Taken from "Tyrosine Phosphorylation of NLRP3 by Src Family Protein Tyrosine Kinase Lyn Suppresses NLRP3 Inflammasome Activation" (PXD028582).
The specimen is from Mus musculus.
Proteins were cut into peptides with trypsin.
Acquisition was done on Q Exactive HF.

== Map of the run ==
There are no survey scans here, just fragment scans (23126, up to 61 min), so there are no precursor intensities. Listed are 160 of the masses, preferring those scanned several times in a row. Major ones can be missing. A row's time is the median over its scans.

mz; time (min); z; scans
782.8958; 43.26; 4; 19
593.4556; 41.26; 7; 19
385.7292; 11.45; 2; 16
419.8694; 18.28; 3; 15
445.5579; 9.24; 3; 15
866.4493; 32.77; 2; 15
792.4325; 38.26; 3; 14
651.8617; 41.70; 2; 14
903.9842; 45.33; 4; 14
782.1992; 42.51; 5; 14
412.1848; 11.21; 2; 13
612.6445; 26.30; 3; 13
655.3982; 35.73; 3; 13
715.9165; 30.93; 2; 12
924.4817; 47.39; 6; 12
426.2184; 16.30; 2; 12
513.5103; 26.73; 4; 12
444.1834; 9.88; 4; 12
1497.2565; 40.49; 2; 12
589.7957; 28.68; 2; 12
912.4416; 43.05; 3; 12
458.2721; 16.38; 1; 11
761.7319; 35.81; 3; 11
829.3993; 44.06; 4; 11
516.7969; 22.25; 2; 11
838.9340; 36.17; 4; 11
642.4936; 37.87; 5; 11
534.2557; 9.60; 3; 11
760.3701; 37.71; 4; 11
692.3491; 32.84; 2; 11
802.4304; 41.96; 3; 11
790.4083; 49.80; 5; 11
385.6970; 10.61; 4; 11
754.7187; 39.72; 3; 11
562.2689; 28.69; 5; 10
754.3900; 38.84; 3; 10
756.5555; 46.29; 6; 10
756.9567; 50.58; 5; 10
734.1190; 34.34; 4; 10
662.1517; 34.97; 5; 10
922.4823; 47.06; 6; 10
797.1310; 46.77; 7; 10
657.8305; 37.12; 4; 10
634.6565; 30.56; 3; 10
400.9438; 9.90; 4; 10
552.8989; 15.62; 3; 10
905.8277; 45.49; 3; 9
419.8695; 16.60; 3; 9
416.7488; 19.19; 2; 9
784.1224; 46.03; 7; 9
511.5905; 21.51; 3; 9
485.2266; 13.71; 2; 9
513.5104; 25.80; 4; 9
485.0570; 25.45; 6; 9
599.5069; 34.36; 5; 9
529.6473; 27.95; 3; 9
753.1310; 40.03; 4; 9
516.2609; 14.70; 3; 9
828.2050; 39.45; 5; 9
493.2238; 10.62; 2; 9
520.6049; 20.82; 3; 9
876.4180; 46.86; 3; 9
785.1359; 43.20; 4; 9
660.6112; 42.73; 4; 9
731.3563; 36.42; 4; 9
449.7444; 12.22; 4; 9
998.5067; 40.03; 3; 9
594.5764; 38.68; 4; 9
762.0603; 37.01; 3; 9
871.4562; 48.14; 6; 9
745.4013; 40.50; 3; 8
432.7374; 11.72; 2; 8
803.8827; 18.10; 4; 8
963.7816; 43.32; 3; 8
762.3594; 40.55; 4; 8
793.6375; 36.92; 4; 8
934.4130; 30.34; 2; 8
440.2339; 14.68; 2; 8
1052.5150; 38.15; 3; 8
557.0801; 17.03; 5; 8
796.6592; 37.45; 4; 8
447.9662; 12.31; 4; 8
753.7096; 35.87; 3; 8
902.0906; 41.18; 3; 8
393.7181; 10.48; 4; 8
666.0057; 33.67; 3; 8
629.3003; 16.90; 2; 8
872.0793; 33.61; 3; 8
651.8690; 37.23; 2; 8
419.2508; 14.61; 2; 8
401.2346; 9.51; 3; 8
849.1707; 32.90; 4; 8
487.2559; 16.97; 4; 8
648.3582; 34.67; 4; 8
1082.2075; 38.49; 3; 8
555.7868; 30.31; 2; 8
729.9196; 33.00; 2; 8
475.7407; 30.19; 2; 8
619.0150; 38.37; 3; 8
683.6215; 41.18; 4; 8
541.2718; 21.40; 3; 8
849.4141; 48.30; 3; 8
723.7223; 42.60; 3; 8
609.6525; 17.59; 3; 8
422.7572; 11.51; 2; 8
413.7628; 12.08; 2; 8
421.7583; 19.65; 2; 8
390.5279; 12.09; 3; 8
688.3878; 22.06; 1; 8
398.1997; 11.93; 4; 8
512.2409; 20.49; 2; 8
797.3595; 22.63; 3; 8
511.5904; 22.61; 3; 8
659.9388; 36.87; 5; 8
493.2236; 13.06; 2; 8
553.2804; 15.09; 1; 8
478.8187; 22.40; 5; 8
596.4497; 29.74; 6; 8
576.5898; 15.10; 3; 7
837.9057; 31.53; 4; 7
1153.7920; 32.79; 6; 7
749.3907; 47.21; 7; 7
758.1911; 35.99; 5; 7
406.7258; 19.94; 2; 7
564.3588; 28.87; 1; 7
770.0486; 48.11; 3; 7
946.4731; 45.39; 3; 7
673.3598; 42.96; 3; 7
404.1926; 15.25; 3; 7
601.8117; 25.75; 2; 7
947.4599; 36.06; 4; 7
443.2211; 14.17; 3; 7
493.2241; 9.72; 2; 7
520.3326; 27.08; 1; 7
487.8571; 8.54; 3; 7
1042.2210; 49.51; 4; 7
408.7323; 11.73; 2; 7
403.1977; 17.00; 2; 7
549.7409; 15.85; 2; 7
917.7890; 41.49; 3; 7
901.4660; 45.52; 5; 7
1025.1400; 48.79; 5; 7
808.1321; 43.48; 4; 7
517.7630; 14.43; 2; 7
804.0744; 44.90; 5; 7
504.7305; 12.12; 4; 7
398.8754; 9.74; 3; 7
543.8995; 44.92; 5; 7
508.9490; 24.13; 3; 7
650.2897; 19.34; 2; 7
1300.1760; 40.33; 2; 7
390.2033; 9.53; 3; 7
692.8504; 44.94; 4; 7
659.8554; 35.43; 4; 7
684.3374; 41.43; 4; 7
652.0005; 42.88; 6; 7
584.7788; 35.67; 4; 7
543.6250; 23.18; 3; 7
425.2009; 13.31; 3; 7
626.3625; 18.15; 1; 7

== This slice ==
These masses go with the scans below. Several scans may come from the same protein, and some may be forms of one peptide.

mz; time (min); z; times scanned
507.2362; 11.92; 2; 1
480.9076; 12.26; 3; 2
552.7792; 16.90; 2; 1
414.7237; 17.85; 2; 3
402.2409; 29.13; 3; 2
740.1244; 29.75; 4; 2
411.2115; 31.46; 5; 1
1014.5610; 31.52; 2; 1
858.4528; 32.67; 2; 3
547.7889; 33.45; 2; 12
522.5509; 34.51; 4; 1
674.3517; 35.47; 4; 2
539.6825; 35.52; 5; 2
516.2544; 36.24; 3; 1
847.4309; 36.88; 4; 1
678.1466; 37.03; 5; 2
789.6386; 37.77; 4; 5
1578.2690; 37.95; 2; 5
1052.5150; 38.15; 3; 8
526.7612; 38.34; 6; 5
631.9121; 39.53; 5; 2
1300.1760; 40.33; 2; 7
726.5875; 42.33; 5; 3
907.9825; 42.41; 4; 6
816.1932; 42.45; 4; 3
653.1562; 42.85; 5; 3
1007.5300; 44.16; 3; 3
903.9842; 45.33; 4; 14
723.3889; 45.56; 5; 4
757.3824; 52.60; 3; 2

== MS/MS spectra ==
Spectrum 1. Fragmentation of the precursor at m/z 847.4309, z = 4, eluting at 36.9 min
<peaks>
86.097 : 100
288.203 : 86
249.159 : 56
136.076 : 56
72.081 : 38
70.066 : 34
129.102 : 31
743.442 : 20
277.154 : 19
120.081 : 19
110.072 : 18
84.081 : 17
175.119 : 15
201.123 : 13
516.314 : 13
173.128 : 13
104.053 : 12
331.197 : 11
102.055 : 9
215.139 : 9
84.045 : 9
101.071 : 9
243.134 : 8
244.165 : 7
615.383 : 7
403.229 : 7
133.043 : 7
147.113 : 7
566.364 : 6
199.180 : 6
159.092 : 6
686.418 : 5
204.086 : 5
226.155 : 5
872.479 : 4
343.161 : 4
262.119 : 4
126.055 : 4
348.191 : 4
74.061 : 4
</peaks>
Proposed peptides:
1) YIADKHNMLGGC(cam)PKERAEISMLEGAVLDIR - 90%
Source protein: Glutathione S-transferase class-mu 26 kDa isozyme (P08515, Schistosoma japonicum)
Fragment annotation: y1 at 175.119; y2 at 288.203; y3 at 403.229; y4 at 516.314; y5 at 615.383; y6 at 686.418; y7 at 743.442; y8 at 872.479; b2 at 277.154; b3 at 348.191; a2 at 249.159; IS-CO internal at 173.128; IS internal at 201.123; EI-CO internal at 215.139; PK internal at 226.155; EI internal at 243.134; P immonium at 70.066; V immonium at 72.081; E-H2O immonium at 84.045; K-NH3 immonium at 84.081; L/I immonium at 86.097; E immonium at 102.055; M immonium at 104.053; H immonium at 110.072; C(cam) immonium at 133.043; Y immonium at 136.076

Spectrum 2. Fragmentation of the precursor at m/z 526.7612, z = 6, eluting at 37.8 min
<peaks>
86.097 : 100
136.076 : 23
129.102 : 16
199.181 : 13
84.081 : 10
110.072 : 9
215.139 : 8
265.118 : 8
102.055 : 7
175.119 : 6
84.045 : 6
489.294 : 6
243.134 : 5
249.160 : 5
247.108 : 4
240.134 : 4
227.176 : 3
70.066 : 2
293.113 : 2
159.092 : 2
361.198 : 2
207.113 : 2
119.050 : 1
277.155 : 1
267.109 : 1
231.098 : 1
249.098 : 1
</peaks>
Proposed peptides:
1) LLLEYLEEKYEEHLYERDEGDKWR - 60%
2) something else - 40%
Source protein: Glutathione S-transferase class-mu 26 kDa isozyme (P08515, Schistosoma japonicum), if the peptide is right
Fragment annotation: y1 at 175.119; y2 at 361.198; y3 at 489.294; b2 at 227.176; a2 at 199.181; LE-CO internal at 215.139; LE internal at 243.134; EH-H2O internal at 249.098; YL-CO internal at 249.160; EY-CO internal at 265.118; EH internal at 267.109; YL internal at 277.155; EY internal at 293.113; E-H2O immonium at 84.045; K-NH3 immonium at 84.081; L/I immonium at 86.097; E immonium at 102.055; H immonium at 110.072; Y immonium at 136.076; W immonium at 159.092

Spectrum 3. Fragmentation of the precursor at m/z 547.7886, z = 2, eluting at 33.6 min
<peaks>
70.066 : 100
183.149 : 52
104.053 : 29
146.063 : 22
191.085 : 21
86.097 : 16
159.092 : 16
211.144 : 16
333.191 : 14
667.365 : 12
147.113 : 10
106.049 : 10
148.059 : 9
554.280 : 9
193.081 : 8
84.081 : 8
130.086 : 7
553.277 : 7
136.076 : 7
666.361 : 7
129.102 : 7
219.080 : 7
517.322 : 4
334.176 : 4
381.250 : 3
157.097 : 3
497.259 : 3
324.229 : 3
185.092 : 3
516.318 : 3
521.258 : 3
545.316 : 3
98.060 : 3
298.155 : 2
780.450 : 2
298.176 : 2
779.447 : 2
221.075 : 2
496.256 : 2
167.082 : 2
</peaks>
Proposed peptides:
1) MSPILGYWK - 99%
Source protein: Glutathione S-transferase class-mu 26 kDa isozyme (P08515, Schistosoma japonicum)
Fragment annotation: y1 at 147.113; y2 at 333.191; y3 at 496.256; y4 at 553.277; y5 at 666.361; y6 at 779.447; b2 at 219.080; y1-H2O at 129.102; y1-NH3 at 130.086; a2 at 191.085; SP-CO internal at 157.097; SP-H2O internal at 167.082; PI-CO internal at 183.149; SP internal at 185.092; PI internal at 211.144; SPI internal at 298.176; PIL internal at 324.229; LGY internal at 334.176; PILG internal at 381.250; P immonium at 70.066; K-NH3 immonium at 84.081; L/I immonium at 86.097; M immonium at 104.053; Y immonium at 136.076; W immonium at 159.092

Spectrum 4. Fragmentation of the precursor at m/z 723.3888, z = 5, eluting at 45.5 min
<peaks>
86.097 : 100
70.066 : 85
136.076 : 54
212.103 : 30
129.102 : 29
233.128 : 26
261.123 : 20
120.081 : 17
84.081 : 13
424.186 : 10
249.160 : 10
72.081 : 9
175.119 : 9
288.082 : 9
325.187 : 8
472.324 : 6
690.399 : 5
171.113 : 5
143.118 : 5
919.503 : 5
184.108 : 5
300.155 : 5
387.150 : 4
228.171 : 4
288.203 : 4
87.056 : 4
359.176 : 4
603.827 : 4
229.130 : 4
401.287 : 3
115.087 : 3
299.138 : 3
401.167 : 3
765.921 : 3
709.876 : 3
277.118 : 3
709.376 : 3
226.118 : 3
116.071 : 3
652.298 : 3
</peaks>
Proposed peptides:
1) NKKFELGLEFPNLPYYIDGDVKLTQSMAIIR - 90%
Source protein: Glutathione S-transferase class-mu 26 kDa isozyme (P08515, Schistosoma japonicum)
Fragment annotation: y1 at 175.119; y2 at 288.203; y3 at 401.287; y4 at 472.324; y6 at 690.399; y8 at 919.503; b10²⁺ at 603.827; b12²⁺ at 709.376; b13²⁺ at 765.921; b2-NH3 at 226.118; a1 at 87.056; LG-CO internal at 143.118; LG internal at 171.113; PN-CO internal at 184.108; PN internal at 212.103; VK internal at 228.171; PY-CO internal at 233.128; PY internal at 261.123; FE internal at 277.118; DGD internal at 288.082; ELG internal at 300.155; PNL internal at 325.187; DGDV internal at 387.150; IDGD internal at 401.167; PYY internal at 424.186; PYYID internal at 652.298; P immonium at 70.066; V immonium at 72.081; K-NH3 immonium at 84.081; L/I immonium at 86.097; F immonium at 120.081; Y immonium at 136.076; b12²⁺ 13C at 709.876

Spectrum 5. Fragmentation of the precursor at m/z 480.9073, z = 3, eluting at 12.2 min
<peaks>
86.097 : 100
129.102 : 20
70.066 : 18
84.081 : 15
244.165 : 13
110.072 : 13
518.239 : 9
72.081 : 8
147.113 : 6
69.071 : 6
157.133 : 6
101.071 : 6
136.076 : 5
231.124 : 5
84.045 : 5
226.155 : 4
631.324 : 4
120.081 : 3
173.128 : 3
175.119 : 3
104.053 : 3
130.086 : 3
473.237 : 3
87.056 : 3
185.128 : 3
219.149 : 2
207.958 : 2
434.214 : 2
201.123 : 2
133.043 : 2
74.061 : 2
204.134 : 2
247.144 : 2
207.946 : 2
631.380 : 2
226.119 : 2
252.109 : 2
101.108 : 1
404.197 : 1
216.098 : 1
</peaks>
Proposed peptides:
1) IADKHNMLGGC(cam)PK - 99%
Source protein: Glutathione S-transferase class-mu 26 kDa isozyme (P08515, Schistosoma japonicum)
Fragment annotation: y1 at 147.113; y1²⁺ at 74.061; y2 at 244.165; y3 at 404.197; y5 at 518.239; y6 at 631.324; b2 at 185.128; y1-H2O at 129.102; y1-NH3 at 130.086; y2-H2O at 226.155; a2 at 157.133; HN internal at 252.109; P immonium at 70.066; K-NH3 immonium at 84.081; L/I immonium at 86.097; N immonium at 87.056; K immonium at 101.108; M immonium at 104.053; H immonium at 110.072; C(cam) immonium at 133.043

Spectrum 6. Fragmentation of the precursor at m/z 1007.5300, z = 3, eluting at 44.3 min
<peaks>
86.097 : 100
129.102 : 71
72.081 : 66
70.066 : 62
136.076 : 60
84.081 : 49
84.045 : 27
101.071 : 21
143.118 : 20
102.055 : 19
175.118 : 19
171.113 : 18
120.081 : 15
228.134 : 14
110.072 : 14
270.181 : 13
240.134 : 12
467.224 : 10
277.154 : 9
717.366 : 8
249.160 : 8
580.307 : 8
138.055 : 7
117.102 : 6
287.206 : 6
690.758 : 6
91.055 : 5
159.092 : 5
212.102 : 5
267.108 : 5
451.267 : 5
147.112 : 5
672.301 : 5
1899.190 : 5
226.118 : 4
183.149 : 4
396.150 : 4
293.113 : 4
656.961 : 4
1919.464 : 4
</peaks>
Proposed peptides:
1) GLVQPTRLLLEYLEEKYEEHLYER - 90%
Source protein: Glutathione S-transferase class-mu 26 kDa isozyme (P08515, Schistosoma japonicum)
Fragment annotation: y1 at 175.118; y3 at 467.224; y4 at 580.307; y5 at 717.366; b2 at 171.113; b3 at 270.181; a2 at 143.118; QP internal at 226.118; VQ internal at 228.134; YL-CO internal at 249.160; EH internal at 267.108; YL internal at 277.154; EY internal at 293.113; EEH internal at 396.150; P immonium at 70.066; V immonium at 72.081; E-H2O immonium at 84.045; K-NH3 immonium at 84.081; L/I immonium at 86.097; Q immonium at 101.071; E immonium at 102.055; H immonium at 110.072; Y immonium at 136.076

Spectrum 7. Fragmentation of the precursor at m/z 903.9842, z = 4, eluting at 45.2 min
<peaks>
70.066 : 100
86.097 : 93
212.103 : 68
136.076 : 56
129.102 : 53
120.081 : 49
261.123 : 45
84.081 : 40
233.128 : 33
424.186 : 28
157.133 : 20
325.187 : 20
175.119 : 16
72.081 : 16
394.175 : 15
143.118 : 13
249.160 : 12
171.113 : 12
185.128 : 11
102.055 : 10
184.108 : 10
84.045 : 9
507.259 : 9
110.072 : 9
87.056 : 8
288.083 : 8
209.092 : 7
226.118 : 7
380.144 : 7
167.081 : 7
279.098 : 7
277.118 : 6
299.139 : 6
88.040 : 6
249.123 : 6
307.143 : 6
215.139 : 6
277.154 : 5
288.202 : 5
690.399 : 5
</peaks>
The same neutral mass as scan 4, at another charge and at about the same time. Recurring here: that scan's y1, y2 and y6.
Proposed peptides:
1) NKKFELGLEFPNLPYYIDGDVKLTQSMAIIR - 60%
2) something else - 40%
Source protein: Glutathione S-transferase class-mu 26 kDa isozyme (P08515, Schistosoma japonicum), if the peptide is right
Fragment annotation: y1 at 175.119; y2 at 288.202; y6 at 690.399; b2-NH3 at 226.118; a1 at 87.056; LG-CO internal at 143.118; AI-CO internal at 157.133; LG internal at 171.113; PN-CO internal at 184.108; AI internal at 185.128; PN internal at 212.103; LT internal at 215.139; PY-CO internal at 233.128; FE-CO internal at 249.123; YI-CO internal at 249.160; PY internal at 261.123; FE internal at 277.118; YI internal at 277.154; DGD internal at 288.083; PNL internal at 325.187; PYY internal at 424.186; P immonium at 70.066; V immonium at 72.081; E-H2O immonium at 84.045; K-NH3 immonium at 84.081; L/I immonium at 86.097; D immonium at 88.040; E immonium at 102.055; F immonium at 120.081; Y immonium at 136.076

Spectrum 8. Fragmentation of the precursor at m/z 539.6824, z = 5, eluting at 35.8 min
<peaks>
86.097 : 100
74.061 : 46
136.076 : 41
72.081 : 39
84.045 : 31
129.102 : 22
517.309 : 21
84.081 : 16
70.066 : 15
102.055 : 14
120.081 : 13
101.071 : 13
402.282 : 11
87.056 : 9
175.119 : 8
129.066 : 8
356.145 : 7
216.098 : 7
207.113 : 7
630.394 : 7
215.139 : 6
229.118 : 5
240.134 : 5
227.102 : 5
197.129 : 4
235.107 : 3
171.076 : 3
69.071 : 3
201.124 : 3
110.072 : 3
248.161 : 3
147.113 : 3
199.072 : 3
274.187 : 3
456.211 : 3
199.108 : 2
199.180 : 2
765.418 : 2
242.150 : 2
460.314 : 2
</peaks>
Proposed peptides:
1) TNEKVELQELNDRFANYIDKVR - 90%
Source protein: Vimentin (Vim, P20152)
Fragment annotation: y1 at 175.119; y2 at 274.187; y3 at 402.282; y4 at 517.309; y5 at 630.394; b2 at 216.098; b2-NH3 at 199.072; b4-NH3 at 456.211; a1 at 74.061; VE-CO internal at 201.124; VE internal at 229.118; LQ internal at 242.150; V immonium at 72.081; E-H2O immonium at 84.045; K-NH3 immonium at 84.081; L/I immonium at 86.097; N immonium at 87.056; Q immonium at 101.071; E immonium at 102.055; F immonium at 120.081; Y immonium at 136.076

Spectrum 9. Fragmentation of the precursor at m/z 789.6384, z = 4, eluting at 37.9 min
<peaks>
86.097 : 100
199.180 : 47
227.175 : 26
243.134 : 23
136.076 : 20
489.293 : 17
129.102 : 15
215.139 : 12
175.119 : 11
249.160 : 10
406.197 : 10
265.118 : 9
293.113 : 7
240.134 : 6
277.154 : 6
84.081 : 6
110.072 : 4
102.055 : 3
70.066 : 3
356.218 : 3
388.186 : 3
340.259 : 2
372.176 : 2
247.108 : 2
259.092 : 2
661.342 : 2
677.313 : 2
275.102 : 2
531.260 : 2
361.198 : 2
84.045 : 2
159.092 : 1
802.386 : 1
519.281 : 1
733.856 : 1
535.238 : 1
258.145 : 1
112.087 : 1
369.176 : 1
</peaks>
Proposed peptides:
1) LLLEYLEEKYEEHLYERDEGDKWR - 90%
Source protein: Glutathione S-transferase class-mu 26 kDa isozyme (P08515, Schistosoma japonicum)
Fragment annotation: y1 at 175.119; y2 at 361.198; y3 at 489.293; y5 at 661.342; y8²⁺ at 531.260; y10²⁺ at 677.313; y11²⁺ at 733.856; y12²⁺ at 802.386; b2 at 227.175; b3 at 340.259; a2 at 199.180; LE-CO internal at 215.139; EK-H2O internal at 240.134; LE internal at 243.134; YL-CO internal at 249.160; EK internal at 258.145; EE internal at 259.092; EY-CO internal at 265.118; EY-H2O internal at 275.102; YL internal at 277.154; EY internal at 293.113; LLE internal at 356.218; LEE internal at 372.176; LEY-H2O internal at 388.186; LEY internal at 406.197; LLEY internal at 519.281; EYLE internal at 535.238; E-H2O immonium at 84.045; K-NH3 immonium at 84.081; L/I immonium at 86.097; E immonium at 102.055; H immonium at 110.072; R-NH3 immonium at 112.087; Y immonium at 136.076; W immonium at 159.092

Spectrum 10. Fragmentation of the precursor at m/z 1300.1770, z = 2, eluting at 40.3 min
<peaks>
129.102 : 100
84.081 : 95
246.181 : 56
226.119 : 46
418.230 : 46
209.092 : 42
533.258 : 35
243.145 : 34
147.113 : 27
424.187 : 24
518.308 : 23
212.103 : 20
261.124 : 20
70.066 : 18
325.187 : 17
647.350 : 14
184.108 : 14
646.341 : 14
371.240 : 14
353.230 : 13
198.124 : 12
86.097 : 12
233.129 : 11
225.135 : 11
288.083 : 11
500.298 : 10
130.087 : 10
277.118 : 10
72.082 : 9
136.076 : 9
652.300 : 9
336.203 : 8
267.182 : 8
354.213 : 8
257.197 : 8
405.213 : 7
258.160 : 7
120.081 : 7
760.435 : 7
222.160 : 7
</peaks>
Proposed peptides:
1) NKKFELGLEFPNLPYYIDGDVK - 90%
Source protein: Glutathione S-transferase class-mu 26 kDa isozyme (P08515, Schistosoma japonicum)
Fragment annotation: y1 at 147.113; y2 at 246.181; y4 at 418.230; y5 at 533.258; y6 at 646.341; b2 at 243.145; b3 at 371.240; b4 at 518.308; b5 at 647.350; b6 at 760.435; y1-H2O at 129.102; y1-NH3 at 130.087; b2-H2O at 225.135; b2-NH3 at 226.119; b3-H2O at 353.230; b3-NH3 at 354.213; b4-H2O at 500.298; PN-CO internal at 184.108; PN internal at 212.103; PY-CO internal at 233.129; KK internal at 257.197; PY internal at 261.124; FE internal at 277.118; DGD internal at 288.083; PNL internal at 325.187; KFE internal at 405.213; PYY internal at 424.187; PYYID internal at 652.300; P immonium at 70.066; V immonium at 72.082; K-NH3 immonium at 84.081; L/I immonium at 86.097; F immonium at 120.081; Y immonium at 136.076

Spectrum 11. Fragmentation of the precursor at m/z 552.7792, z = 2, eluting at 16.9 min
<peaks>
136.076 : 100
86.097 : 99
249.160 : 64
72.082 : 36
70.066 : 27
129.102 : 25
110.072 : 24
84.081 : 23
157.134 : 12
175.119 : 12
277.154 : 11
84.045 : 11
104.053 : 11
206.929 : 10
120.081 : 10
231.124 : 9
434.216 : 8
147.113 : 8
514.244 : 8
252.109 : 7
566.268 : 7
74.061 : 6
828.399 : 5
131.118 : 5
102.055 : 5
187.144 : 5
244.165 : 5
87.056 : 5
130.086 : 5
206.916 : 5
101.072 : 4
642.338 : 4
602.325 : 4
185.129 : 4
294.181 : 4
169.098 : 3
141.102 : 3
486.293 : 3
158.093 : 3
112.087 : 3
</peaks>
Proposed peptides:
1) YIADKHNML - 25%
2) something else - 75%
Source protein: Glutathione S-transferase class-mu 26 kDa isozyme (P08515, Schistosoma japonicum), if the peptide is right
Fragment annotation: y4 at 514.244; y5 at 642.338; y7 at 828.399; b2 at 277.154; a2 at 249.160; IA-CO internal at 157.134; IA internal at 185.129; HN internal at 252.109; K-NH3 immonium at 84.081; L/I immonium at 86.097; N immonium at 87.056; M immonium at 104.053; H immonium at 110.072; Y immonium at 136.076

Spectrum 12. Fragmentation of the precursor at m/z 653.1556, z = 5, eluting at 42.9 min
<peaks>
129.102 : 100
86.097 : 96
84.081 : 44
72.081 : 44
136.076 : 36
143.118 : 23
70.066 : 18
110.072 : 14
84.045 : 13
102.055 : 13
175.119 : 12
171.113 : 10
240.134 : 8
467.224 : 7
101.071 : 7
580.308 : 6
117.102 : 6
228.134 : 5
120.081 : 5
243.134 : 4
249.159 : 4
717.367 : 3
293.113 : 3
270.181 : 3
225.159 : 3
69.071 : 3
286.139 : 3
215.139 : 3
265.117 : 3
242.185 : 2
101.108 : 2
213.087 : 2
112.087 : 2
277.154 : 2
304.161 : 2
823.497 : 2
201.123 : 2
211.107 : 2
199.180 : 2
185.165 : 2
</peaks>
Compared with scan 6, the neutral mass is about 241.17 Da heavier. Recurring here: scan 6's y1, y3, y4 and y5.
Proposed peptides:
1) IKGLVQPTRLLLEYLEEKYEEHLYER - 60%
2) something else - 40%
Source protein: Glutathione S-transferase class-mu 26 kDa isozyme (P08515, Schistosoma japonicum), if the peptide is right
Fragment annotation: y1 at 175.119; y2 at 304.161; y3 at 467.224; y4 at 580.308; y5 at 717.367; b2 at 242.185; b2-NH3 at 225.159; GL-CO internal at 143.118; GL internal at 171.113; LE-CO internal at 215.139; VQ internal at 228.134; LE internal at 243.134; YL-CO internal at 249.159; EY-CO internal at 265.117; GLV internal at 270.181; YL internal at 277.154; EY internal at 293.113; P immonium at 70.066; V immonium at 72.081; E-H2O immonium at 84.045; K-NH3 immonium at 84.081; L/I immonium at 86.097; Q immonium at 101.071; K immonium at 101.108; E immonium at 102.055; H immonium at 110.072; R-NH3 immonium at 112.087; Y immonium at 136.076

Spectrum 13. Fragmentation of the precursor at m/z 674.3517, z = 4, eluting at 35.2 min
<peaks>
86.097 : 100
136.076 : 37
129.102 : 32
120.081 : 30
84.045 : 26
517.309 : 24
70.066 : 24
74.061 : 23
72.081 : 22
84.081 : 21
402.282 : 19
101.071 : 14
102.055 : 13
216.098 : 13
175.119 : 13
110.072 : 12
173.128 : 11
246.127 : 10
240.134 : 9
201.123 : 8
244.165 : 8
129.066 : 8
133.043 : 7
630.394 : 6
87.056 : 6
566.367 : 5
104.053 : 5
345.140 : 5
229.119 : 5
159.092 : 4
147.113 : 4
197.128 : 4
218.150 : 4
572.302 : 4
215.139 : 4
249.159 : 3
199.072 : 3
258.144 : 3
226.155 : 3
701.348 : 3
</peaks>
Same neutral mass as scan 8, at another charge. Shared peaks include that scan's b2, y1, y3, y4 and y5.
Proposed peptides:
1) TNEKVELQELNDRFANYIDKVR - 90%
Source protein: Vimentin (Vim, P20152)
Fragment annotation: y1 at 175.119; y3 at 402.282; y4 at 517.309; y5 at 630.394; b2 at 216.098; b3 at 345.140; b5 at 572.302; b6 at 701.348; b2-NH3 at 199.072; a1 at 74.061; VE-CO internal at 201.123; VE internal at 229.119; EK-H2O internal at 240.134; EK internal at 258.144; V immonium at 72.081; E-H2O immonium at 84.045; K-NH3 immonium at 84.081; L/I immonium at 86.097; N immonium at 87.056; Q immonium at 101.071; E immonium at 102.055; F immonium at 120.081; Y immonium at 136.076

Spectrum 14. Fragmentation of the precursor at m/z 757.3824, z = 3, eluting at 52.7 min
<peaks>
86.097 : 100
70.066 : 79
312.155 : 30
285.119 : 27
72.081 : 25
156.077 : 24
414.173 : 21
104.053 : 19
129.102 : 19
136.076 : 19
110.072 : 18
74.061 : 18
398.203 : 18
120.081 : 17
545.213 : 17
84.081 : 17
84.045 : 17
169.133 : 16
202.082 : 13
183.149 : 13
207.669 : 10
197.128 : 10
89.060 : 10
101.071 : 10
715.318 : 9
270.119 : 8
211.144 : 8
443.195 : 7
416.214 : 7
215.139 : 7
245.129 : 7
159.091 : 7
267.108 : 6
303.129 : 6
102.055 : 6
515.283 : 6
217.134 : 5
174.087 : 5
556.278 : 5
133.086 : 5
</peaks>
Proposed peptides:
1) NSTIVFPLPVDMLQGIMGSNH - 90%
Source protein: Stomatin (Stom, P54116)
Fragment annotation: y1 at 156.077; y2 at 270.119; y4 at 414.173; y5 at 545.213; y7 at 715.318; b2 at 202.082; b3 at 303.129; b4 at 416.214; b5 at 515.283; b3-H2O at 285.119; b4-H2O at 398.203; a2 at 174.087; PV-CO internal at 169.133; PL-CO internal at 183.149; PV internal at 197.128; PL internal at 211.144; TI internal at 215.139; FP-CO internal at 217.134; FP internal at 245.129; PVD internal at 312.155; PVDM internal at 443.195; PVDML internal at 556.278; P immonium at 70.066; V immonium at 72.081; T immonium at 74.061; Q-NH3 immonium at 84.045; L/I immonium at 86.097; Q immonium at 101.071; M immonium at 104.053; H immonium at 110.072; F immonium at 120.081

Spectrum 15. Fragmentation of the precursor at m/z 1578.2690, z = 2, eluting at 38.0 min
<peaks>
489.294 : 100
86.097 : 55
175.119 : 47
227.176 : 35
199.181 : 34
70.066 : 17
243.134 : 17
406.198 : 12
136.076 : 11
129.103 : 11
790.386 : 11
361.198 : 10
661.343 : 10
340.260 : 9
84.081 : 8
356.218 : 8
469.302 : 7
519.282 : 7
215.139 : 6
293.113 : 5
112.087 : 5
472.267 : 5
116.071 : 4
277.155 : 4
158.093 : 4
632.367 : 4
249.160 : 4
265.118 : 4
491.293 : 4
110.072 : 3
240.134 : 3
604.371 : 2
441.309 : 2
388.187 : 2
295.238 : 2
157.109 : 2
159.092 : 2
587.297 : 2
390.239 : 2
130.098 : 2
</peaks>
Same neutral mass as scan 9, at another charge and at about the same time. Shared peaks include that scan's b2, b3, y1, y2, y3 and y5.
Proposed peptides:
1) LLLEYLEEKYEEHLYERDEGDKWR - 90%
Source protein: Glutathione S-transferase class-mu 26 kDa isozyme (P08515, Schistosoma japonicum)
Fragment annotation: y1 at 175.119; y2 at 361.198; y3 at 489.294; y5 at 661.343; y6 at 790.386; b2 at 227.176; b3 at 340.260; b4 at 469.302; b5 at 632.367; y1-H2O at 157.109; y1-NH3 at 158.093; y3-NH3 at 472.267; y4-NH3 at 587.297; a2 at 199.181; a4 at 441.309; a5 at 604.371; LE-CO internal at 215.139; LE internal at 243.134; YL-CO internal at 249.160; EY-CO internal at 265.118; YL internal at 277.155; EY internal at 293.113; LLE internal at 356.218; LEY-H2O internal at 388.187; LEY internal at 406.198; LLEY internal at 519.282; K-NH3 immonium at 84.081; L/I immonium at 86.097; H immonium at 110.072; R-NH3 immonium at 112.087; Y immonium at 136.076; W immonium at 159.092

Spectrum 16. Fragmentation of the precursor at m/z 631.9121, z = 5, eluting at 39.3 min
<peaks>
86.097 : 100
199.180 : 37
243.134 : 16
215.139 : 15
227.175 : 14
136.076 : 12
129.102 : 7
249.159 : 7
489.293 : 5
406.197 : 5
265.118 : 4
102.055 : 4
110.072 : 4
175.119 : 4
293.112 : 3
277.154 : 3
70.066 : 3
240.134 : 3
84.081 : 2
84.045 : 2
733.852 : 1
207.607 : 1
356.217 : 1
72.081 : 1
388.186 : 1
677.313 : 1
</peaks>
The same neutral mass as scan 9, at another charge. Recurring here: scan 9's b2, y1, y3, y10²⁺ and y11²⁺.
Proposed peptides:
1) LLLEYLEEKYEEHLYERDEGDKWR - 60%
2) something else - 40%
Source protein: Glutathione S-transferase class-mu 26 kDa isozyme (P08515, Schistosoma japonicum), if the peptide is right
Fragment annotation: y1 at 175.119; y3 at 489.293; y10²⁺ at 677.313; y11²⁺ at 733.852; b2 at 227.175; a2 at 199.180; LE-CO internal at 215.139; LE internal at 243.134; YL-CO internal at 249.159; EY-CO internal at 265.118; YL internal at 277.154; EY internal at 293.112; LLE internal at 356.217; LEY-H2O internal at 388.186; LEY internal at 406.197; E-H2O immonium at 84.045; K-NH3 immonium at 84.081; L/I immonium at 86.097; E immonium at 102.055; H immonium at 110.072; Y immonium at 136.076

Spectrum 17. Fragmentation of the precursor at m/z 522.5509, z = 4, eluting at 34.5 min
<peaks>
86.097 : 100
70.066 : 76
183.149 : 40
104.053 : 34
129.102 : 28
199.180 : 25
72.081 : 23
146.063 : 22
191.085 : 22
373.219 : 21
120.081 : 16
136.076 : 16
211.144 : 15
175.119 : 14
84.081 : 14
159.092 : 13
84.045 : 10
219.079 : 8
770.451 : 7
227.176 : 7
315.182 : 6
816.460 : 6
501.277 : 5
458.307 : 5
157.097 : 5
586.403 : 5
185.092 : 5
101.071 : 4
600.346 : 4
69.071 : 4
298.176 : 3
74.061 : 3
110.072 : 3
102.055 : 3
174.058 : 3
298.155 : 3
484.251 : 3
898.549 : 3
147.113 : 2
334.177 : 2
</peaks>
Proposed peptides:
1) MSPILGYWKIKGLVQPTR - 90%
Source protein: Glutathione S-transferase class-mu 26 kDa isozyme (P08515, Schistosoma japonicum)
Fragment annotation: y1 at 175.119; y3 at 373.219; y4 at 501.277; y5 at 600.346; y7 at 770.451; y8 at 898.549; b2 at 219.079; y4-NH3 at 484.251; a2 at 191.085; SP-CO internal at 157.097; PI-CO internal at 183.149; SP internal at 185.092; IL-CO internal at 199.180; PI internal at 211.144; IL internal at 227.176; SPI internal at 298.176; WK internal at 315.182; LGY internal at 334.177; P immonium at 70.066; V immonium at 72.081; T immonium at 74.061; Q-NH3 immonium at 84.045; K-NH3 immonium at 84.081; L/I immonium at 86.097; Q immonium at 101.071; M immonium at 104.053; Y immonium at 136.076; W immonium at 159.092

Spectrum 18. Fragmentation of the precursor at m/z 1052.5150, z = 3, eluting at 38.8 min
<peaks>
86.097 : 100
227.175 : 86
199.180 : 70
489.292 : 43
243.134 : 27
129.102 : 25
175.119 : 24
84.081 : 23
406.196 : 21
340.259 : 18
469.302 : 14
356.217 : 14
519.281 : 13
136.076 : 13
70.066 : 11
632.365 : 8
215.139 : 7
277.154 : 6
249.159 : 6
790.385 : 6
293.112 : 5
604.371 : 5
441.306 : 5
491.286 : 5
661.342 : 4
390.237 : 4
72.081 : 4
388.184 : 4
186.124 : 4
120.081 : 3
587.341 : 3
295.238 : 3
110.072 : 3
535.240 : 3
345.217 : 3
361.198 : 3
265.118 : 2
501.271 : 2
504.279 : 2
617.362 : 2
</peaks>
The same neutral mass as scan 15, at another charge. The peaks in common include scan 15's b3, b4, b5, y1, y2, y3, y5 and y6.
Proposed peptides:
1) LLLEYLEEKYEEHLYERDEGDKWR - 90%
Source protein: Glutathione S-transferase class-mu 26 kDa isozyme (P08515, Schistosoma japonicum)
Fragment annotation: y1 at 175.119; y2 at 361.198; y3 at 489.292; y5 at 661.342; y6 at 790.385; b2 at 227.175; b3 at 340.259; b4 at 469.302; b5 at 632.365; a2 at 199.180; a4 at 441.306; a5 at 604.371; LE-CO internal at 215.139; LE internal at 243.134; YL-CO internal at 249.159; EY-CO internal at 265.118; YL internal at 277.154; EY internal at 293.112; LLE internal at 356.217; LEY-H2O internal at 388.184; LEY internal at 406.196; LLEY internal at 519.281; EYLE internal at 535.240; K-NH3 immonium at 84.081; L/I immonium at 86.097; H immonium at 110.072; Y immonium at 136.076

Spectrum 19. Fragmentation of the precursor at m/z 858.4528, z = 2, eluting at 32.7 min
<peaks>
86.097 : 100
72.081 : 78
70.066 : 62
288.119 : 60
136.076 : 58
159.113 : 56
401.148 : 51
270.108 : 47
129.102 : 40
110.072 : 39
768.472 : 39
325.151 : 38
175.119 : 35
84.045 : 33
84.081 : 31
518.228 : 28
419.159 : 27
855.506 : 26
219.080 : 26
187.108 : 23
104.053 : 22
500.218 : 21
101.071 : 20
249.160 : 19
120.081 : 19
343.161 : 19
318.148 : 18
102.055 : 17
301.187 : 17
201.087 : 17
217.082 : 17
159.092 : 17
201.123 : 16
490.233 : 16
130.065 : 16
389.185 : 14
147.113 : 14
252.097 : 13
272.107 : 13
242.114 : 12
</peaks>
Proposed peptides:
1) EASMVITESPAALQLR - 90%
Source protein: Stomatin (Stom, P54116)
Fragment annotation: y1 at 175.119; y7 at 768.472; y8 at 855.506; b2 at 201.087; b3 at 288.119; b4 at 419.159; b5 at 518.228; b3-H2O at 270.108; b4-H2O at 401.148; b5-H2O at 500.218; a1 at 102.055; a5 at 490.233; ES internal at 217.082; SM internal at 219.080; SMV internal at 318.148; ASMV internal at 389.185; P immonium at 70.066; V immonium at 72.081; E-H2O immonium at 84.045; L/I immonium at 86.097; Q immonium at 101.071; M immonium at 104.053

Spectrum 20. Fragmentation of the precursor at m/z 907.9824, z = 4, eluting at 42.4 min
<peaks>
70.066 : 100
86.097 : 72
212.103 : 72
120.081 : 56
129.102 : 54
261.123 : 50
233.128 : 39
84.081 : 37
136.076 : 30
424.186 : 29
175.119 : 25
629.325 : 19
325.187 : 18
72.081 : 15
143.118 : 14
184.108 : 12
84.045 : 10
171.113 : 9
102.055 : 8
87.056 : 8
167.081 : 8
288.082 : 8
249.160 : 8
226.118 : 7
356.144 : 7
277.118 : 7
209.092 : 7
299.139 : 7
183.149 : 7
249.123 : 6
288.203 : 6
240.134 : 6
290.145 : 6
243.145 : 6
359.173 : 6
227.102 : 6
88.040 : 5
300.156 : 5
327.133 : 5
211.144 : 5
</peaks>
Proposed peptides:
1) NKKFELGLEFPNLPYYIDGDVKLTQSM(ox)AIIR - 60%
2) something else - 40%
Source protein: Glutathione S-transferase class-mu 26 kDa isozyme (P08515, Schistosoma japonicum), if the peptide is right
Fragment annotation: y1 at 175.119; y2 at 288.203; b2 at 243.145; b2-NH3 at 226.118; a1 at 87.056; LG-CO internal at 143.118; LG internal at 171.113; LP-CO internal at 183.149; PN-CO internal at 184.108; LP internal at 211.144; PN internal at 212.103; PY-CO internal at 233.128; FE-CO internal at 249.123; PY internal at 261.123; FE internal at 277.118; DGD internal at 288.082; YY-CO internal at 299.139; ELG internal at 300.156; PNL internal at 325.187; YY internal at 327.133; FPN internal at 359.173; PYY internal at 424.186; P immonium at 70.066; V immonium at 72.081; E-H2O immonium at 84.045; K-NH3 immonium at 84.081; L/I immonium at 86.097; D immonium at 88.040; E immonium at 102.055; F immonium at 120.081; Y immonium at 136.076

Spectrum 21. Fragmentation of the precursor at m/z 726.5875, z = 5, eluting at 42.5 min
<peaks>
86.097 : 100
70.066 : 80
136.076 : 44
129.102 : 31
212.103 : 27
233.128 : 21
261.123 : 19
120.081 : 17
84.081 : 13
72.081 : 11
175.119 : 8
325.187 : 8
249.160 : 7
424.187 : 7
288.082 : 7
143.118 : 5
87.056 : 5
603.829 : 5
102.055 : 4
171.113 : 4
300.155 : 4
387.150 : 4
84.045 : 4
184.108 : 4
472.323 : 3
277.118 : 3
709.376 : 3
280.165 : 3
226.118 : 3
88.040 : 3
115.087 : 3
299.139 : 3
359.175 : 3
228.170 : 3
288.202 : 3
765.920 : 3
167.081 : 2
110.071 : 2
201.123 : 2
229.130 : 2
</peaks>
Compared with scan 4, this peptide measures about 15.99 Da heavier. The peaks in common include scan 4's b10²⁺, b12²⁺, b13²⁺, y1, y2 and y4.
Proposed peptides:
1) NKKFELGLEFPNLPYYIDGDVKLTQSM(ox)AIIR - 60%
2) something else - 40%
Source protein: Glutathione S-transferase class-mu 26 kDa isozyme (P08515, Schistosoma japonicum), if the peptide is right
Fragment annotation: y1 at 175.119; y2 at 288.202; y4 at 472.323; b10²⁺ at 603.829; b12²⁺ at 709.376; b13²⁺ at 765.920; b2-NH3 at 226.118; a1 at 87.056; LG-CO internal at 143.118; LG internal at 171.113; PN-CO internal at 184.108; PN internal at 212.103; VK internal at 228.170; PY-CO internal at 233.128; PY internal at 261.123; FE internal at 277.118; DGD internal at 288.082; ELG internal at 300.155; PNL internal at 325.187; DGDV internal at 387.150; PYY internal at 424.187; P immonium at 70.066; V immonium at 72.081; E-H2O immonium at 84.045; K-NH3 immonium at 84.081; L/I immonium at 86.097; D immonium at 88.040; E immonium at 102.055; F immonium at 120.081; Y immonium at 136.076

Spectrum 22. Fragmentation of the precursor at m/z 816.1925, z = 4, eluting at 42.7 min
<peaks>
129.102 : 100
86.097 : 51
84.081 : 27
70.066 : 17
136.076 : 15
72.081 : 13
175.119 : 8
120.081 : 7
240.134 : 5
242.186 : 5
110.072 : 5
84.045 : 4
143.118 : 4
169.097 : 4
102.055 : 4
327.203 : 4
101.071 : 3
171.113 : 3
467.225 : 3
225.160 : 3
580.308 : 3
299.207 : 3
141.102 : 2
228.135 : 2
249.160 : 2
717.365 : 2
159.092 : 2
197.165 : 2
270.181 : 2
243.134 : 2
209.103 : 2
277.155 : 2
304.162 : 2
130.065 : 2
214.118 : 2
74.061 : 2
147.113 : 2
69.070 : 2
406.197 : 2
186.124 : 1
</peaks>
Relative to scan 6, this peptide measures about 241.17 Da heavier. Recurring here: scan 6's y1, y3, y4 and y5.
Proposed peptides:
1) IKGLVQPTRLLLEYLEEKYEEHLYER - 90%
Source protein: Glutathione S-transferase class-mu 26 kDa isozyme (P08515, Schistosoma japonicum)
Fragment annotation: y1 at 175.119; y2 at 304.162; y3 at 467.225; y4 at 580.308; y5 at 717.365; b2 at 242.186; b3 at 299.207; b2-NH3 at 225.160; b3-H2O²⁺ at 141.102; GL-CO internal at 143.118; GL internal at 171.113; KG internal at 186.124; VQ internal at 228.135; LE internal at 243.134; YL-CO internal at 249.160; GLV internal at 270.181; YL internal at 277.155; LEY internal at 406.197; P immonium at 70.066; V immonium at 72.081; T immonium at 74.061; E-H2O immonium at 84.045; K-NH3 immonium at 84.081; L/I immonium at 86.097; Q immonium at 101.071; E immonium at 102.055; H immonium at 110.072; Y immonium at 136.076

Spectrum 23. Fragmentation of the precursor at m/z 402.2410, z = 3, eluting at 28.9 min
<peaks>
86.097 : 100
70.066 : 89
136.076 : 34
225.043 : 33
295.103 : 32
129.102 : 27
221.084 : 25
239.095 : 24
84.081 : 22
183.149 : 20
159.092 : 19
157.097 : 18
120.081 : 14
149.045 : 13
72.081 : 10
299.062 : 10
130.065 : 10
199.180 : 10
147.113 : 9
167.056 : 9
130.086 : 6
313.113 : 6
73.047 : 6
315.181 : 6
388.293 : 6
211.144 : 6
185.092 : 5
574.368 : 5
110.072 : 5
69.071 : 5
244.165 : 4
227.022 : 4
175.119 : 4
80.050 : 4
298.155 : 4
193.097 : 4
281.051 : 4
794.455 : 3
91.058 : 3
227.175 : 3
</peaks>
Proposed peptides:
1) SPILGYWKIK - 99%
Source protein: Glutathione S-transferase class-mu 26 kDa isozyme (P08515, Schistosoma japonicum)
Fragment annotation: y1 at 147.113; y3 at 388.293; y4 at 574.368; y6 at 794.455; b2 at 185.092; y1-H2O at 129.102; y1-NH3 at 130.086; a2 at 157.097; PI-CO internal at 183.149; IL-CO internal at 199.180; PI internal at 211.144; IL internal at 227.175; WK internal at 315.181; P immonium at 70.066; K-NH3 immonium at 84.081; L/I immonium at 86.097; Y immonium at 136.076; W immonium at 159.092

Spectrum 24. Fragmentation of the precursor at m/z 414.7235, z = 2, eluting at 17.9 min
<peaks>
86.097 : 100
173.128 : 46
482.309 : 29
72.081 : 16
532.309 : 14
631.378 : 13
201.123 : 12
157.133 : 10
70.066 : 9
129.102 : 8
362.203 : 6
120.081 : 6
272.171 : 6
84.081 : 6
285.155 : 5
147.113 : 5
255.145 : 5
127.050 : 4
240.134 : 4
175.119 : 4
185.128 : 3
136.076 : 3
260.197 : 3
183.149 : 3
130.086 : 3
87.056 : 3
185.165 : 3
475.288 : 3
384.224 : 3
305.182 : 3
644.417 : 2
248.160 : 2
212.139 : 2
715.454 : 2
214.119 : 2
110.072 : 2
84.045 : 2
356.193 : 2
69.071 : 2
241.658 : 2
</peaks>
Proposed peptides: no confident match

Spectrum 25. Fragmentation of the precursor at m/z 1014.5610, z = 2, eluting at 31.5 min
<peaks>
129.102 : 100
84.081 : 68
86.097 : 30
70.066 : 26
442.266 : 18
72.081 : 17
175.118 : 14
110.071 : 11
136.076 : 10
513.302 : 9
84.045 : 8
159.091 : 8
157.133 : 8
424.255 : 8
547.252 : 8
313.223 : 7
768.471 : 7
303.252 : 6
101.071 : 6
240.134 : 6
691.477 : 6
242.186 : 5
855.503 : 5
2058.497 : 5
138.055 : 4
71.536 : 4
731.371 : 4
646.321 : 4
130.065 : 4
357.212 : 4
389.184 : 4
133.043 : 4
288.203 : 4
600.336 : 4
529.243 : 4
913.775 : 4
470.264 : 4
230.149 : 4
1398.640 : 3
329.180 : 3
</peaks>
Compared with scan 19, this peptide measures about 312.22 Da heavier. The peaks in common include scan 19's y1, y7 and y8. Shifted by that mass: scan 19's b2 to 513.302 (b5 here), b3 to 600.336 (b6 here), b4 to 731.371 (b7 here).
Proposed peptides:
1) ALKEASMVITESPAALQLR - 99%
Source protein: Stomatin (Stom, P54116)
Fragment annotation: y1 at 175.118; y2 at 288.203; y7 at 768.471; y8 at 855.503; b3 at 313.223; b4 at 442.266; b5 at 513.302; b6 at 600.336; b7 at 731.371; b4-H2O at 424.255; a2 at 157.133; PAA internal at 240.134; KEA internal at 329.180; ASMV internal at 389.184; P immonium at 70.066; V immonium at 72.081; E-H2O immonium at 84.045; K-NH3 immonium at 84.081; L/I immonium at 86.097; Q immonium at 101.071

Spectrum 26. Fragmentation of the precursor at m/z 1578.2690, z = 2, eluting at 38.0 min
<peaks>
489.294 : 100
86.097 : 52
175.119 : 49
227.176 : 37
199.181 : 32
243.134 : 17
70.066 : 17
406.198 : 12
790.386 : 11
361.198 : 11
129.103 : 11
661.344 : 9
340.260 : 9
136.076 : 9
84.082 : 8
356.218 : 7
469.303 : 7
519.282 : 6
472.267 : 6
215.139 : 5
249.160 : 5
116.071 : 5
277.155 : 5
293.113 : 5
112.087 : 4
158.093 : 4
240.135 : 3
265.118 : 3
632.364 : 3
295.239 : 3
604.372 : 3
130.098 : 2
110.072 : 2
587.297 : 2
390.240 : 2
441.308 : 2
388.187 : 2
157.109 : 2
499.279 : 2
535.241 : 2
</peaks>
Same precursor as scan 15 and at about the same time. The peaks in common include scan 15's b3, b4, b5, y1, y2, y3, y5 and y6.
Proposed peptides:
1) LLLEYLEEKYEEHLYERDEGDKWR - 90%
Source protein: Glutathione S-transferase class-mu 26 kDa isozyme (P08515, Schistosoma japonicum)
Fragment annotation: y1 at 175.119; y2 at 361.198; y3 at 489.294; y5 at 661.344; y6 at 790.386; b2 at 227.176; b3 at 340.260; b4 at 469.303; b5 at 632.364; y1-H2O at 157.109; y1-NH3 at 158.093; y3-NH3 at 472.267; y4-NH3 at 587.297; a2 at 199.181; a4 at 441.308; a5 at 604.372; LE-CO internal at 215.139; LE internal at 243.134; YL-CO internal at 249.160; EY-CO internal at 265.118; YL internal at 277.155; EY internal at 293.113; LLE internal at 356.218; LEY-H2O internal at 388.187; LEY internal at 406.198; LLEY internal at 519.282; EYLE internal at 535.241; K-NH3 immonium at 84.082; L/I immonium at 86.097; H immonium at 110.072; R-NH3 immonium at 112.087; Y immonium at 136.076

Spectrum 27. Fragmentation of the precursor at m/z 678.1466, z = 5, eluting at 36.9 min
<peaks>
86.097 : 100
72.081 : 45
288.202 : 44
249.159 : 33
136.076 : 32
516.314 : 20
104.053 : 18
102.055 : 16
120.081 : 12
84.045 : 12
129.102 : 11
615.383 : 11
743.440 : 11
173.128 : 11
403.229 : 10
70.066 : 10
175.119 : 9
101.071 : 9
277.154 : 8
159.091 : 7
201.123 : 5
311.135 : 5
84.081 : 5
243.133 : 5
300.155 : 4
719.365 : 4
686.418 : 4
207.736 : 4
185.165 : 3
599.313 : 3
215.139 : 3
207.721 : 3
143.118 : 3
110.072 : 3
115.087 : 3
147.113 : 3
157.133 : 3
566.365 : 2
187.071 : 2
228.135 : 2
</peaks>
The same neutral mass as scan 1, in a different charge state and at about the same time. Shared peaks include that scan's b2, y1, y2, y3, y4, y5, y6 and y7.
Proposed peptides:
1) YIADKHNMLGGC(cam)PKERAEISMLEGAVLDIR - 90%
Source protein: Glutathione S-transferase class-mu 26 kDa isozyme (P08515, Schistosoma japonicum)
Fragment annotation: y1 at 175.119; y2 at 288.202; y3 at 403.229; y4 at 516.314; y5 at 615.383; y6 at 686.418; y7 at 743.440; b2 at 277.154; a2 at 249.159; IS-CO internal at 173.128; AD internal at 187.071; IS internal at 201.123; EI-CO internal at 215.139; LGG internal at 228.135; EI internal at 243.133; IAD internal at 300.155; P immonium at 70.066; V immonium at 72.081; E-H2O immonium at 84.045; K-NH3 immonium at 84.081; L/I immonium at 86.097; E immonium at 102.055; M immonium at 104.053; H immonium at 110.072; Y immonium at 136.076

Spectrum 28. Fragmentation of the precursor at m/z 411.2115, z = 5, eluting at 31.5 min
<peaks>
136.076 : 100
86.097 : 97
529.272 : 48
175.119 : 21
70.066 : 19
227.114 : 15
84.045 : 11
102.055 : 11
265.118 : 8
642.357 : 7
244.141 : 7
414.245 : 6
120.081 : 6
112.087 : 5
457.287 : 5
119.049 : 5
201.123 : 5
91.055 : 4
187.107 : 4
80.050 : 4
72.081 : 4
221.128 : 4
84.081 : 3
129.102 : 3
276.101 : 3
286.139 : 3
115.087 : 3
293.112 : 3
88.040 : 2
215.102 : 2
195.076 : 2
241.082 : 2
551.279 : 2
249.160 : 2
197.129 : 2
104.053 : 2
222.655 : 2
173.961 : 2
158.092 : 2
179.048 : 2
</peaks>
Proposed peptides:
1) SRLGDLYEEEMRELRR - 90%
Source protein: Vimentin (Vim, P20152)
Fragment annotation: y1 at 175.119; y3²⁺ at 222.655; b2 at 244.141; b4 at 414.245; b5 at 529.272; b6 at 642.357; y1-NH3 at 158.092; y8-NH3²⁺ at 551.279; b2-NH3 at 227.114; YE-CO internal at 265.118; LGD internal at 286.139; YE internal at 293.112; E-H2O immonium at 84.045; L/I immonium at 86.097; D immonium at 88.040; E immonium at 102.055; M immonium at 104.053; R-NH3 immonium at 112.087; Y immonium at 136.076

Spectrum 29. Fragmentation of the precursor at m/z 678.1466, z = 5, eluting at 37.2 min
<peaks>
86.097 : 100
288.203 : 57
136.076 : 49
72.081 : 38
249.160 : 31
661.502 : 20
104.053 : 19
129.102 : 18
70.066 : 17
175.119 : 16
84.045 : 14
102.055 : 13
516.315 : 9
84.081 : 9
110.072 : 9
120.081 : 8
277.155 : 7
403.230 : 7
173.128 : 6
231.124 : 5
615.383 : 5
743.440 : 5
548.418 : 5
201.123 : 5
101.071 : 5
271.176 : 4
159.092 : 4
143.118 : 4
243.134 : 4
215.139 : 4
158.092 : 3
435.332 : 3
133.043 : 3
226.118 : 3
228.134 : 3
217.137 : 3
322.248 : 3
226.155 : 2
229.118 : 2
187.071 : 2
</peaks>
The same precursor as scan 27 and at about the same time. The peaks in common include scan 27's b2, y1, y2, y3, y4, y5 and y7.
Proposed peptides:
1) YIADKHNMLGGC(cam)PKERAEISMLEGAVLDIR - 60%
2) something else - 40%
Source protein: Glutathione S-transferase class-mu 26 kDa isozyme (P08515, Schistosoma japonicum), if the peptide is right
Fragment annotation: y1 at 175.119; y2 at 288.203; y3 at 403.230; y4 at 516.315; y5 at 615.383; y7 at 743.440; b2 at 277.155; y1-NH3 at 158.092; y2-NH3 at 271.176; a2 at 249.160; IS-CO internal at 173.128; AD internal at 187.071; IS internal at 201.123; EI-CO internal at 215.139; PK internal at 226.155; LGG internal at 228.134; LD internal at 229.118; EI internal at 243.134; P immonium at 70.066; V immonium at 72.081; E-H2O immonium at 84.045; K-NH3 immonium at 84.081; L/I immonium at 86.097; E immonium at 102.055; M immonium at 104.053; H immonium at 110.072; C(cam) immonium at 133.043; Y immonium at 136.076

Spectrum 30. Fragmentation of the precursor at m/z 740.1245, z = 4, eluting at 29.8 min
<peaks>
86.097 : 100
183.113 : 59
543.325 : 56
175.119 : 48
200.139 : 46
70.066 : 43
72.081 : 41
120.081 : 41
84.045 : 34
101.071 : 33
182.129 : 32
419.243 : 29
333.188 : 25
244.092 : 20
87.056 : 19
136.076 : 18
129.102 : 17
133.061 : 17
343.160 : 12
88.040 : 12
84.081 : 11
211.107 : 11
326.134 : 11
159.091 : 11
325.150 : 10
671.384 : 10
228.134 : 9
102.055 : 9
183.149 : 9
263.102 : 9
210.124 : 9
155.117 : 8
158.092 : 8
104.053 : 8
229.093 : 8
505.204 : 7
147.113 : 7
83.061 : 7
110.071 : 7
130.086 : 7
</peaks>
Proposed peptides:
1) QVDQLTNDKARVEVERDNLAEDIMR - 60%
2) something else - 40%
Source protein: Vimentin (Vim, P20152), if the peptide is right
Fragment annotation: y1 at 175.119; y3 at 419.243; y3²⁺ at 210.124; b2 at 228.134; b3 at 343.160; y1-NH3 at 158.092; b2-NH3 at 211.107; b3-H2O at 325.150; b3-NH3 at 326.134; a1 at 101.071; a2 at 200.139; DQ internal at 244.092; V immonium at 72.081; E-H2O immonium at 84.045; K-NH3 immonium at 84.081; L/I immonium at 86.097; N immonium at 87.056; D immonium at 88.040; E immonium at 102.055; M immonium at 104.053

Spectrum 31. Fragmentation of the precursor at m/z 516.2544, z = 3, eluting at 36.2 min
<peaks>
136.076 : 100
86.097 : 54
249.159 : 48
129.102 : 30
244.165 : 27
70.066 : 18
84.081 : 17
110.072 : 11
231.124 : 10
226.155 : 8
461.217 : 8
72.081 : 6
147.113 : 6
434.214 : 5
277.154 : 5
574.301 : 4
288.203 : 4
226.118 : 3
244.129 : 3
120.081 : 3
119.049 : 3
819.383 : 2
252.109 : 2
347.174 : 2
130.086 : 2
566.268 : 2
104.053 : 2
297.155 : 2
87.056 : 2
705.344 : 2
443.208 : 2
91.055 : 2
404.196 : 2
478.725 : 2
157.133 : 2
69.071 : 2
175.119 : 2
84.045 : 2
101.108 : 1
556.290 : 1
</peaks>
Proposed peptides:
1) YIADKHNMLGGCPK - 99%
Source protein: Glutathione S-transferase class-mu 26 kDa isozyme (P08515, Schistosoma japonicum)
Fragment annotation: y1 at 147.113; y2 at 244.165; y3 at 347.174; y4 at 404.196; y5 at 461.217; y6 at 574.301; y7 at 705.344; y8 at 819.383; y9²⁺ at 478.725; b2 at 277.154; y1-H2O at 129.102; y1-NH3 at 130.086; y2-H2O at 226.155; a2 at 249.159; DK internal at 244.129; HN internal at 252.109; P immonium at 70.066; K-NH3 immonium at 84.081; L/I immonium at 86.097; N immonium at 87.056; K immonium at 101.108; M immonium at 104.053; H immonium at 110.072; Y immonium at 136.076

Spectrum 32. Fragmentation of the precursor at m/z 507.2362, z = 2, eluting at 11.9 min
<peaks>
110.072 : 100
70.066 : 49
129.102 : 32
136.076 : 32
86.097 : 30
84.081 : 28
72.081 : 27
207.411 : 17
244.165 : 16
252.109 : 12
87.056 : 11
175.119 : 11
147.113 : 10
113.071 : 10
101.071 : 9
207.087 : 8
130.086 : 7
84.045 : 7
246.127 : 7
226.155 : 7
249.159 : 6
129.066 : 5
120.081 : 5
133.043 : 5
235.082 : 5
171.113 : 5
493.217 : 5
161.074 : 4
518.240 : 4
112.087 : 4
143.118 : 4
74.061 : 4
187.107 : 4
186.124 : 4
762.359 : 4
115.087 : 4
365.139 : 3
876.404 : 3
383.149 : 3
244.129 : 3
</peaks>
Against scan 5, the neutral mass is about 427.24 Da lighter. The peaks in common include scan 5's y1, y2 and y5.
Proposed peptides:
1) HNMLGGC(cam)PK - 99%
Source protein: Glutathione S-transferase class-mu 26 kDa isozyme (P08515, Schistosoma japonicum)
Fragment annotation: y1 at 147.113; y2 at 244.165; y5 at 518.240; y7 at 762.359; y8 at 876.404; b2 at 252.109; b3 at 383.149; y1-H2O at 129.102; y1-NH3 at 130.086; y2-H2O at 226.155; b2-NH3 at 235.082; b3-H2O at 365.139; LG-CO internal at 143.118; LG internal at 171.113; P immonium at 70.066; K-NH3 immonium at 84.081; L/I immonium at 86.097; N immonium at 87.056; H immonium at 110.072; C(cam) immonium at 133.043

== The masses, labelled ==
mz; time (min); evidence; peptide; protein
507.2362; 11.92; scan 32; HNMLGGC(cam)PK; Glutathione S-transferase class-mu 26 kDa isozyme (P08515)
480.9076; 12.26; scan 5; IADKHNMLGGC(cam)PK; Glutathione S-transferase class-mu 26 kDa isozyme (P08515)
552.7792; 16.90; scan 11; YIADKHNML (only a guess); Glutathione S-transferase class-mu 26 kDa isozyme (P08515), if the peptide is right
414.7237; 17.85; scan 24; unknown; -
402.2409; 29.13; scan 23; SPILGYWKIK; Glutathione S-transferase class-mu 26 kDa isozyme (P08515)
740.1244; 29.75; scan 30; QVDQLTNDKARVEVERDNLAEDIMR (uncertain); Vim, if the peptide is right
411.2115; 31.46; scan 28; SRLGDLYEEEMRELRR; Vim
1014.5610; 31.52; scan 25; ALKEASMVITESPAALQLR; Stom
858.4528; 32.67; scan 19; EASMVITESPAALQLR; Stom
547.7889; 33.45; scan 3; MSPILGYWK; Glutathione S-transferase class-mu 26 kDa isozyme (P08515)
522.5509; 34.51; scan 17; MSPILGYWKIKGLVQPTR; Glutathione S-transferase class-mu 26 kDa isozyme (P08515)
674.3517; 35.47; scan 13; TNEKVELQELNDRFANYIDKVR; Vim
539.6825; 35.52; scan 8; TNEKVELQELNDRFANYIDKVR; Vim
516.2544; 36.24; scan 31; YIADKHNMLGGCPK; Glutathione S-transferase class-mu 26 kDa isozyme (P08515)
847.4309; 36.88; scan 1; YIADKHNMLGGC(cam)PKERAEISMLEGAVLDIR; Glutathione S-transferase class-mu 26 kDa isozyme (P08515)
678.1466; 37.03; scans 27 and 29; YIADKHNMLGGC(cam)PKERAEISMLEGAVLDIR; Glutathione S-transferase class-mu 26 kDa isozyme (P08515)
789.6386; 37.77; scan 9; LLLEYLEEKYEEHLYERDEGDKWR; Glutathione S-transferase class-mu 26 kDa isozyme (P08515)
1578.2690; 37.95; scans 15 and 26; LLLEYLEEKYEEHLYERDEGDKWR; Glutathione S-transferase class-mu 26 kDa isozyme (P08515)
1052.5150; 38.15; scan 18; LLLEYLEEKYEEHLYERDEGDKWR; Glutathione S-transferase class-mu 26 kDa isozyme (P08515)
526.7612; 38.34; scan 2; LLLEYLEEKYEEHLYERDEGDKWR (uncertain); Glutathione S-transferase class-mu 26 kDa isozyme (P08515), if the peptide is right
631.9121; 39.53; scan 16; LLLEYLEEKYEEHLYERDEGDKWR (uncertain); Glutathione S-transferase class-mu 26 kDa isozyme (P08515), if the peptide is right
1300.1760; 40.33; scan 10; NKKFELGLEFPNLPYYIDGDVK; Glutathione S-transferase class-mu 26 kDa isozyme (P08515)
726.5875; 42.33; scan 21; NKKFELGLEFPNLPYYIDGDVKLTQSM(ox)AIIR (uncertain); Glutathione S-transferase class-mu 26 kDa isozyme (P08515), if the peptide is right
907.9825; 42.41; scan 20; NKKFELGLEFPNLPYYIDGDVKLTQSM(ox)AIIR (uncertain); Glutathione S-transferase class-mu 26 kDa isozyme (P08515), if the peptide is right
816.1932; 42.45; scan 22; IKGLVQPTRLLLEYLEEKYEEHLYER; Glutathione S-transferase class-mu 26 kDa isozyme (P08515)
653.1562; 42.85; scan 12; IKGLVQPTRLLLEYLEEKYEEHLYER (uncertain); Glutathione S-transferase class-mu 26 kDa isozyme (P08515), if the peptide is right
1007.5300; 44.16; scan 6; GLVQPTRLLLEYLEEKYEEHLYER; Glutathione S-transferase class-mu 26 kDa isozyme (P08515)
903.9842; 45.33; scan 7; NKKFELGLEFPNLPYYIDGDVKLTQSMAIIR (uncertain); Glutathione S-transferase class-mu 26 kDa isozyme (P08515), if the peptide is right
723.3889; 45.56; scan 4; NKKFELGLEFPNLPYYIDGDVKLTQSMAIIR; Glutathione S-transferase class-mu 26 kDa isozyme (P08515)
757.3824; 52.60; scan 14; NSTIVFPLPVDMLQGIMGSNH; Stom

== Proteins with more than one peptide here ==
- Scans 1, 3, 4, 5, 6, 9, 10, 15, 17, 18, 22, 23, 26, 27, 31 and 32: 12 peptides of Glutathione S-transferase class-mu 26 kDa isozyme (P08515, Schistosoma japonicum). These scans cover residues 1-103 of its 218 residues. Scans 2, 7, 11, 12, 16, 20, 21 and 29 may belong here too.
- Scans 8, 13 and 28: 2 peptides of Vimentin (Vim, P20152). These scans cover residues 101-122 and 144-159 of its 466 residues. Scan 30 may belong here too.
- Scans 14, 19 and 25: 3 peptides of Stomatin (Stom, P54116). These scans cover residues 233-251 and 264-284 of its 284 residues.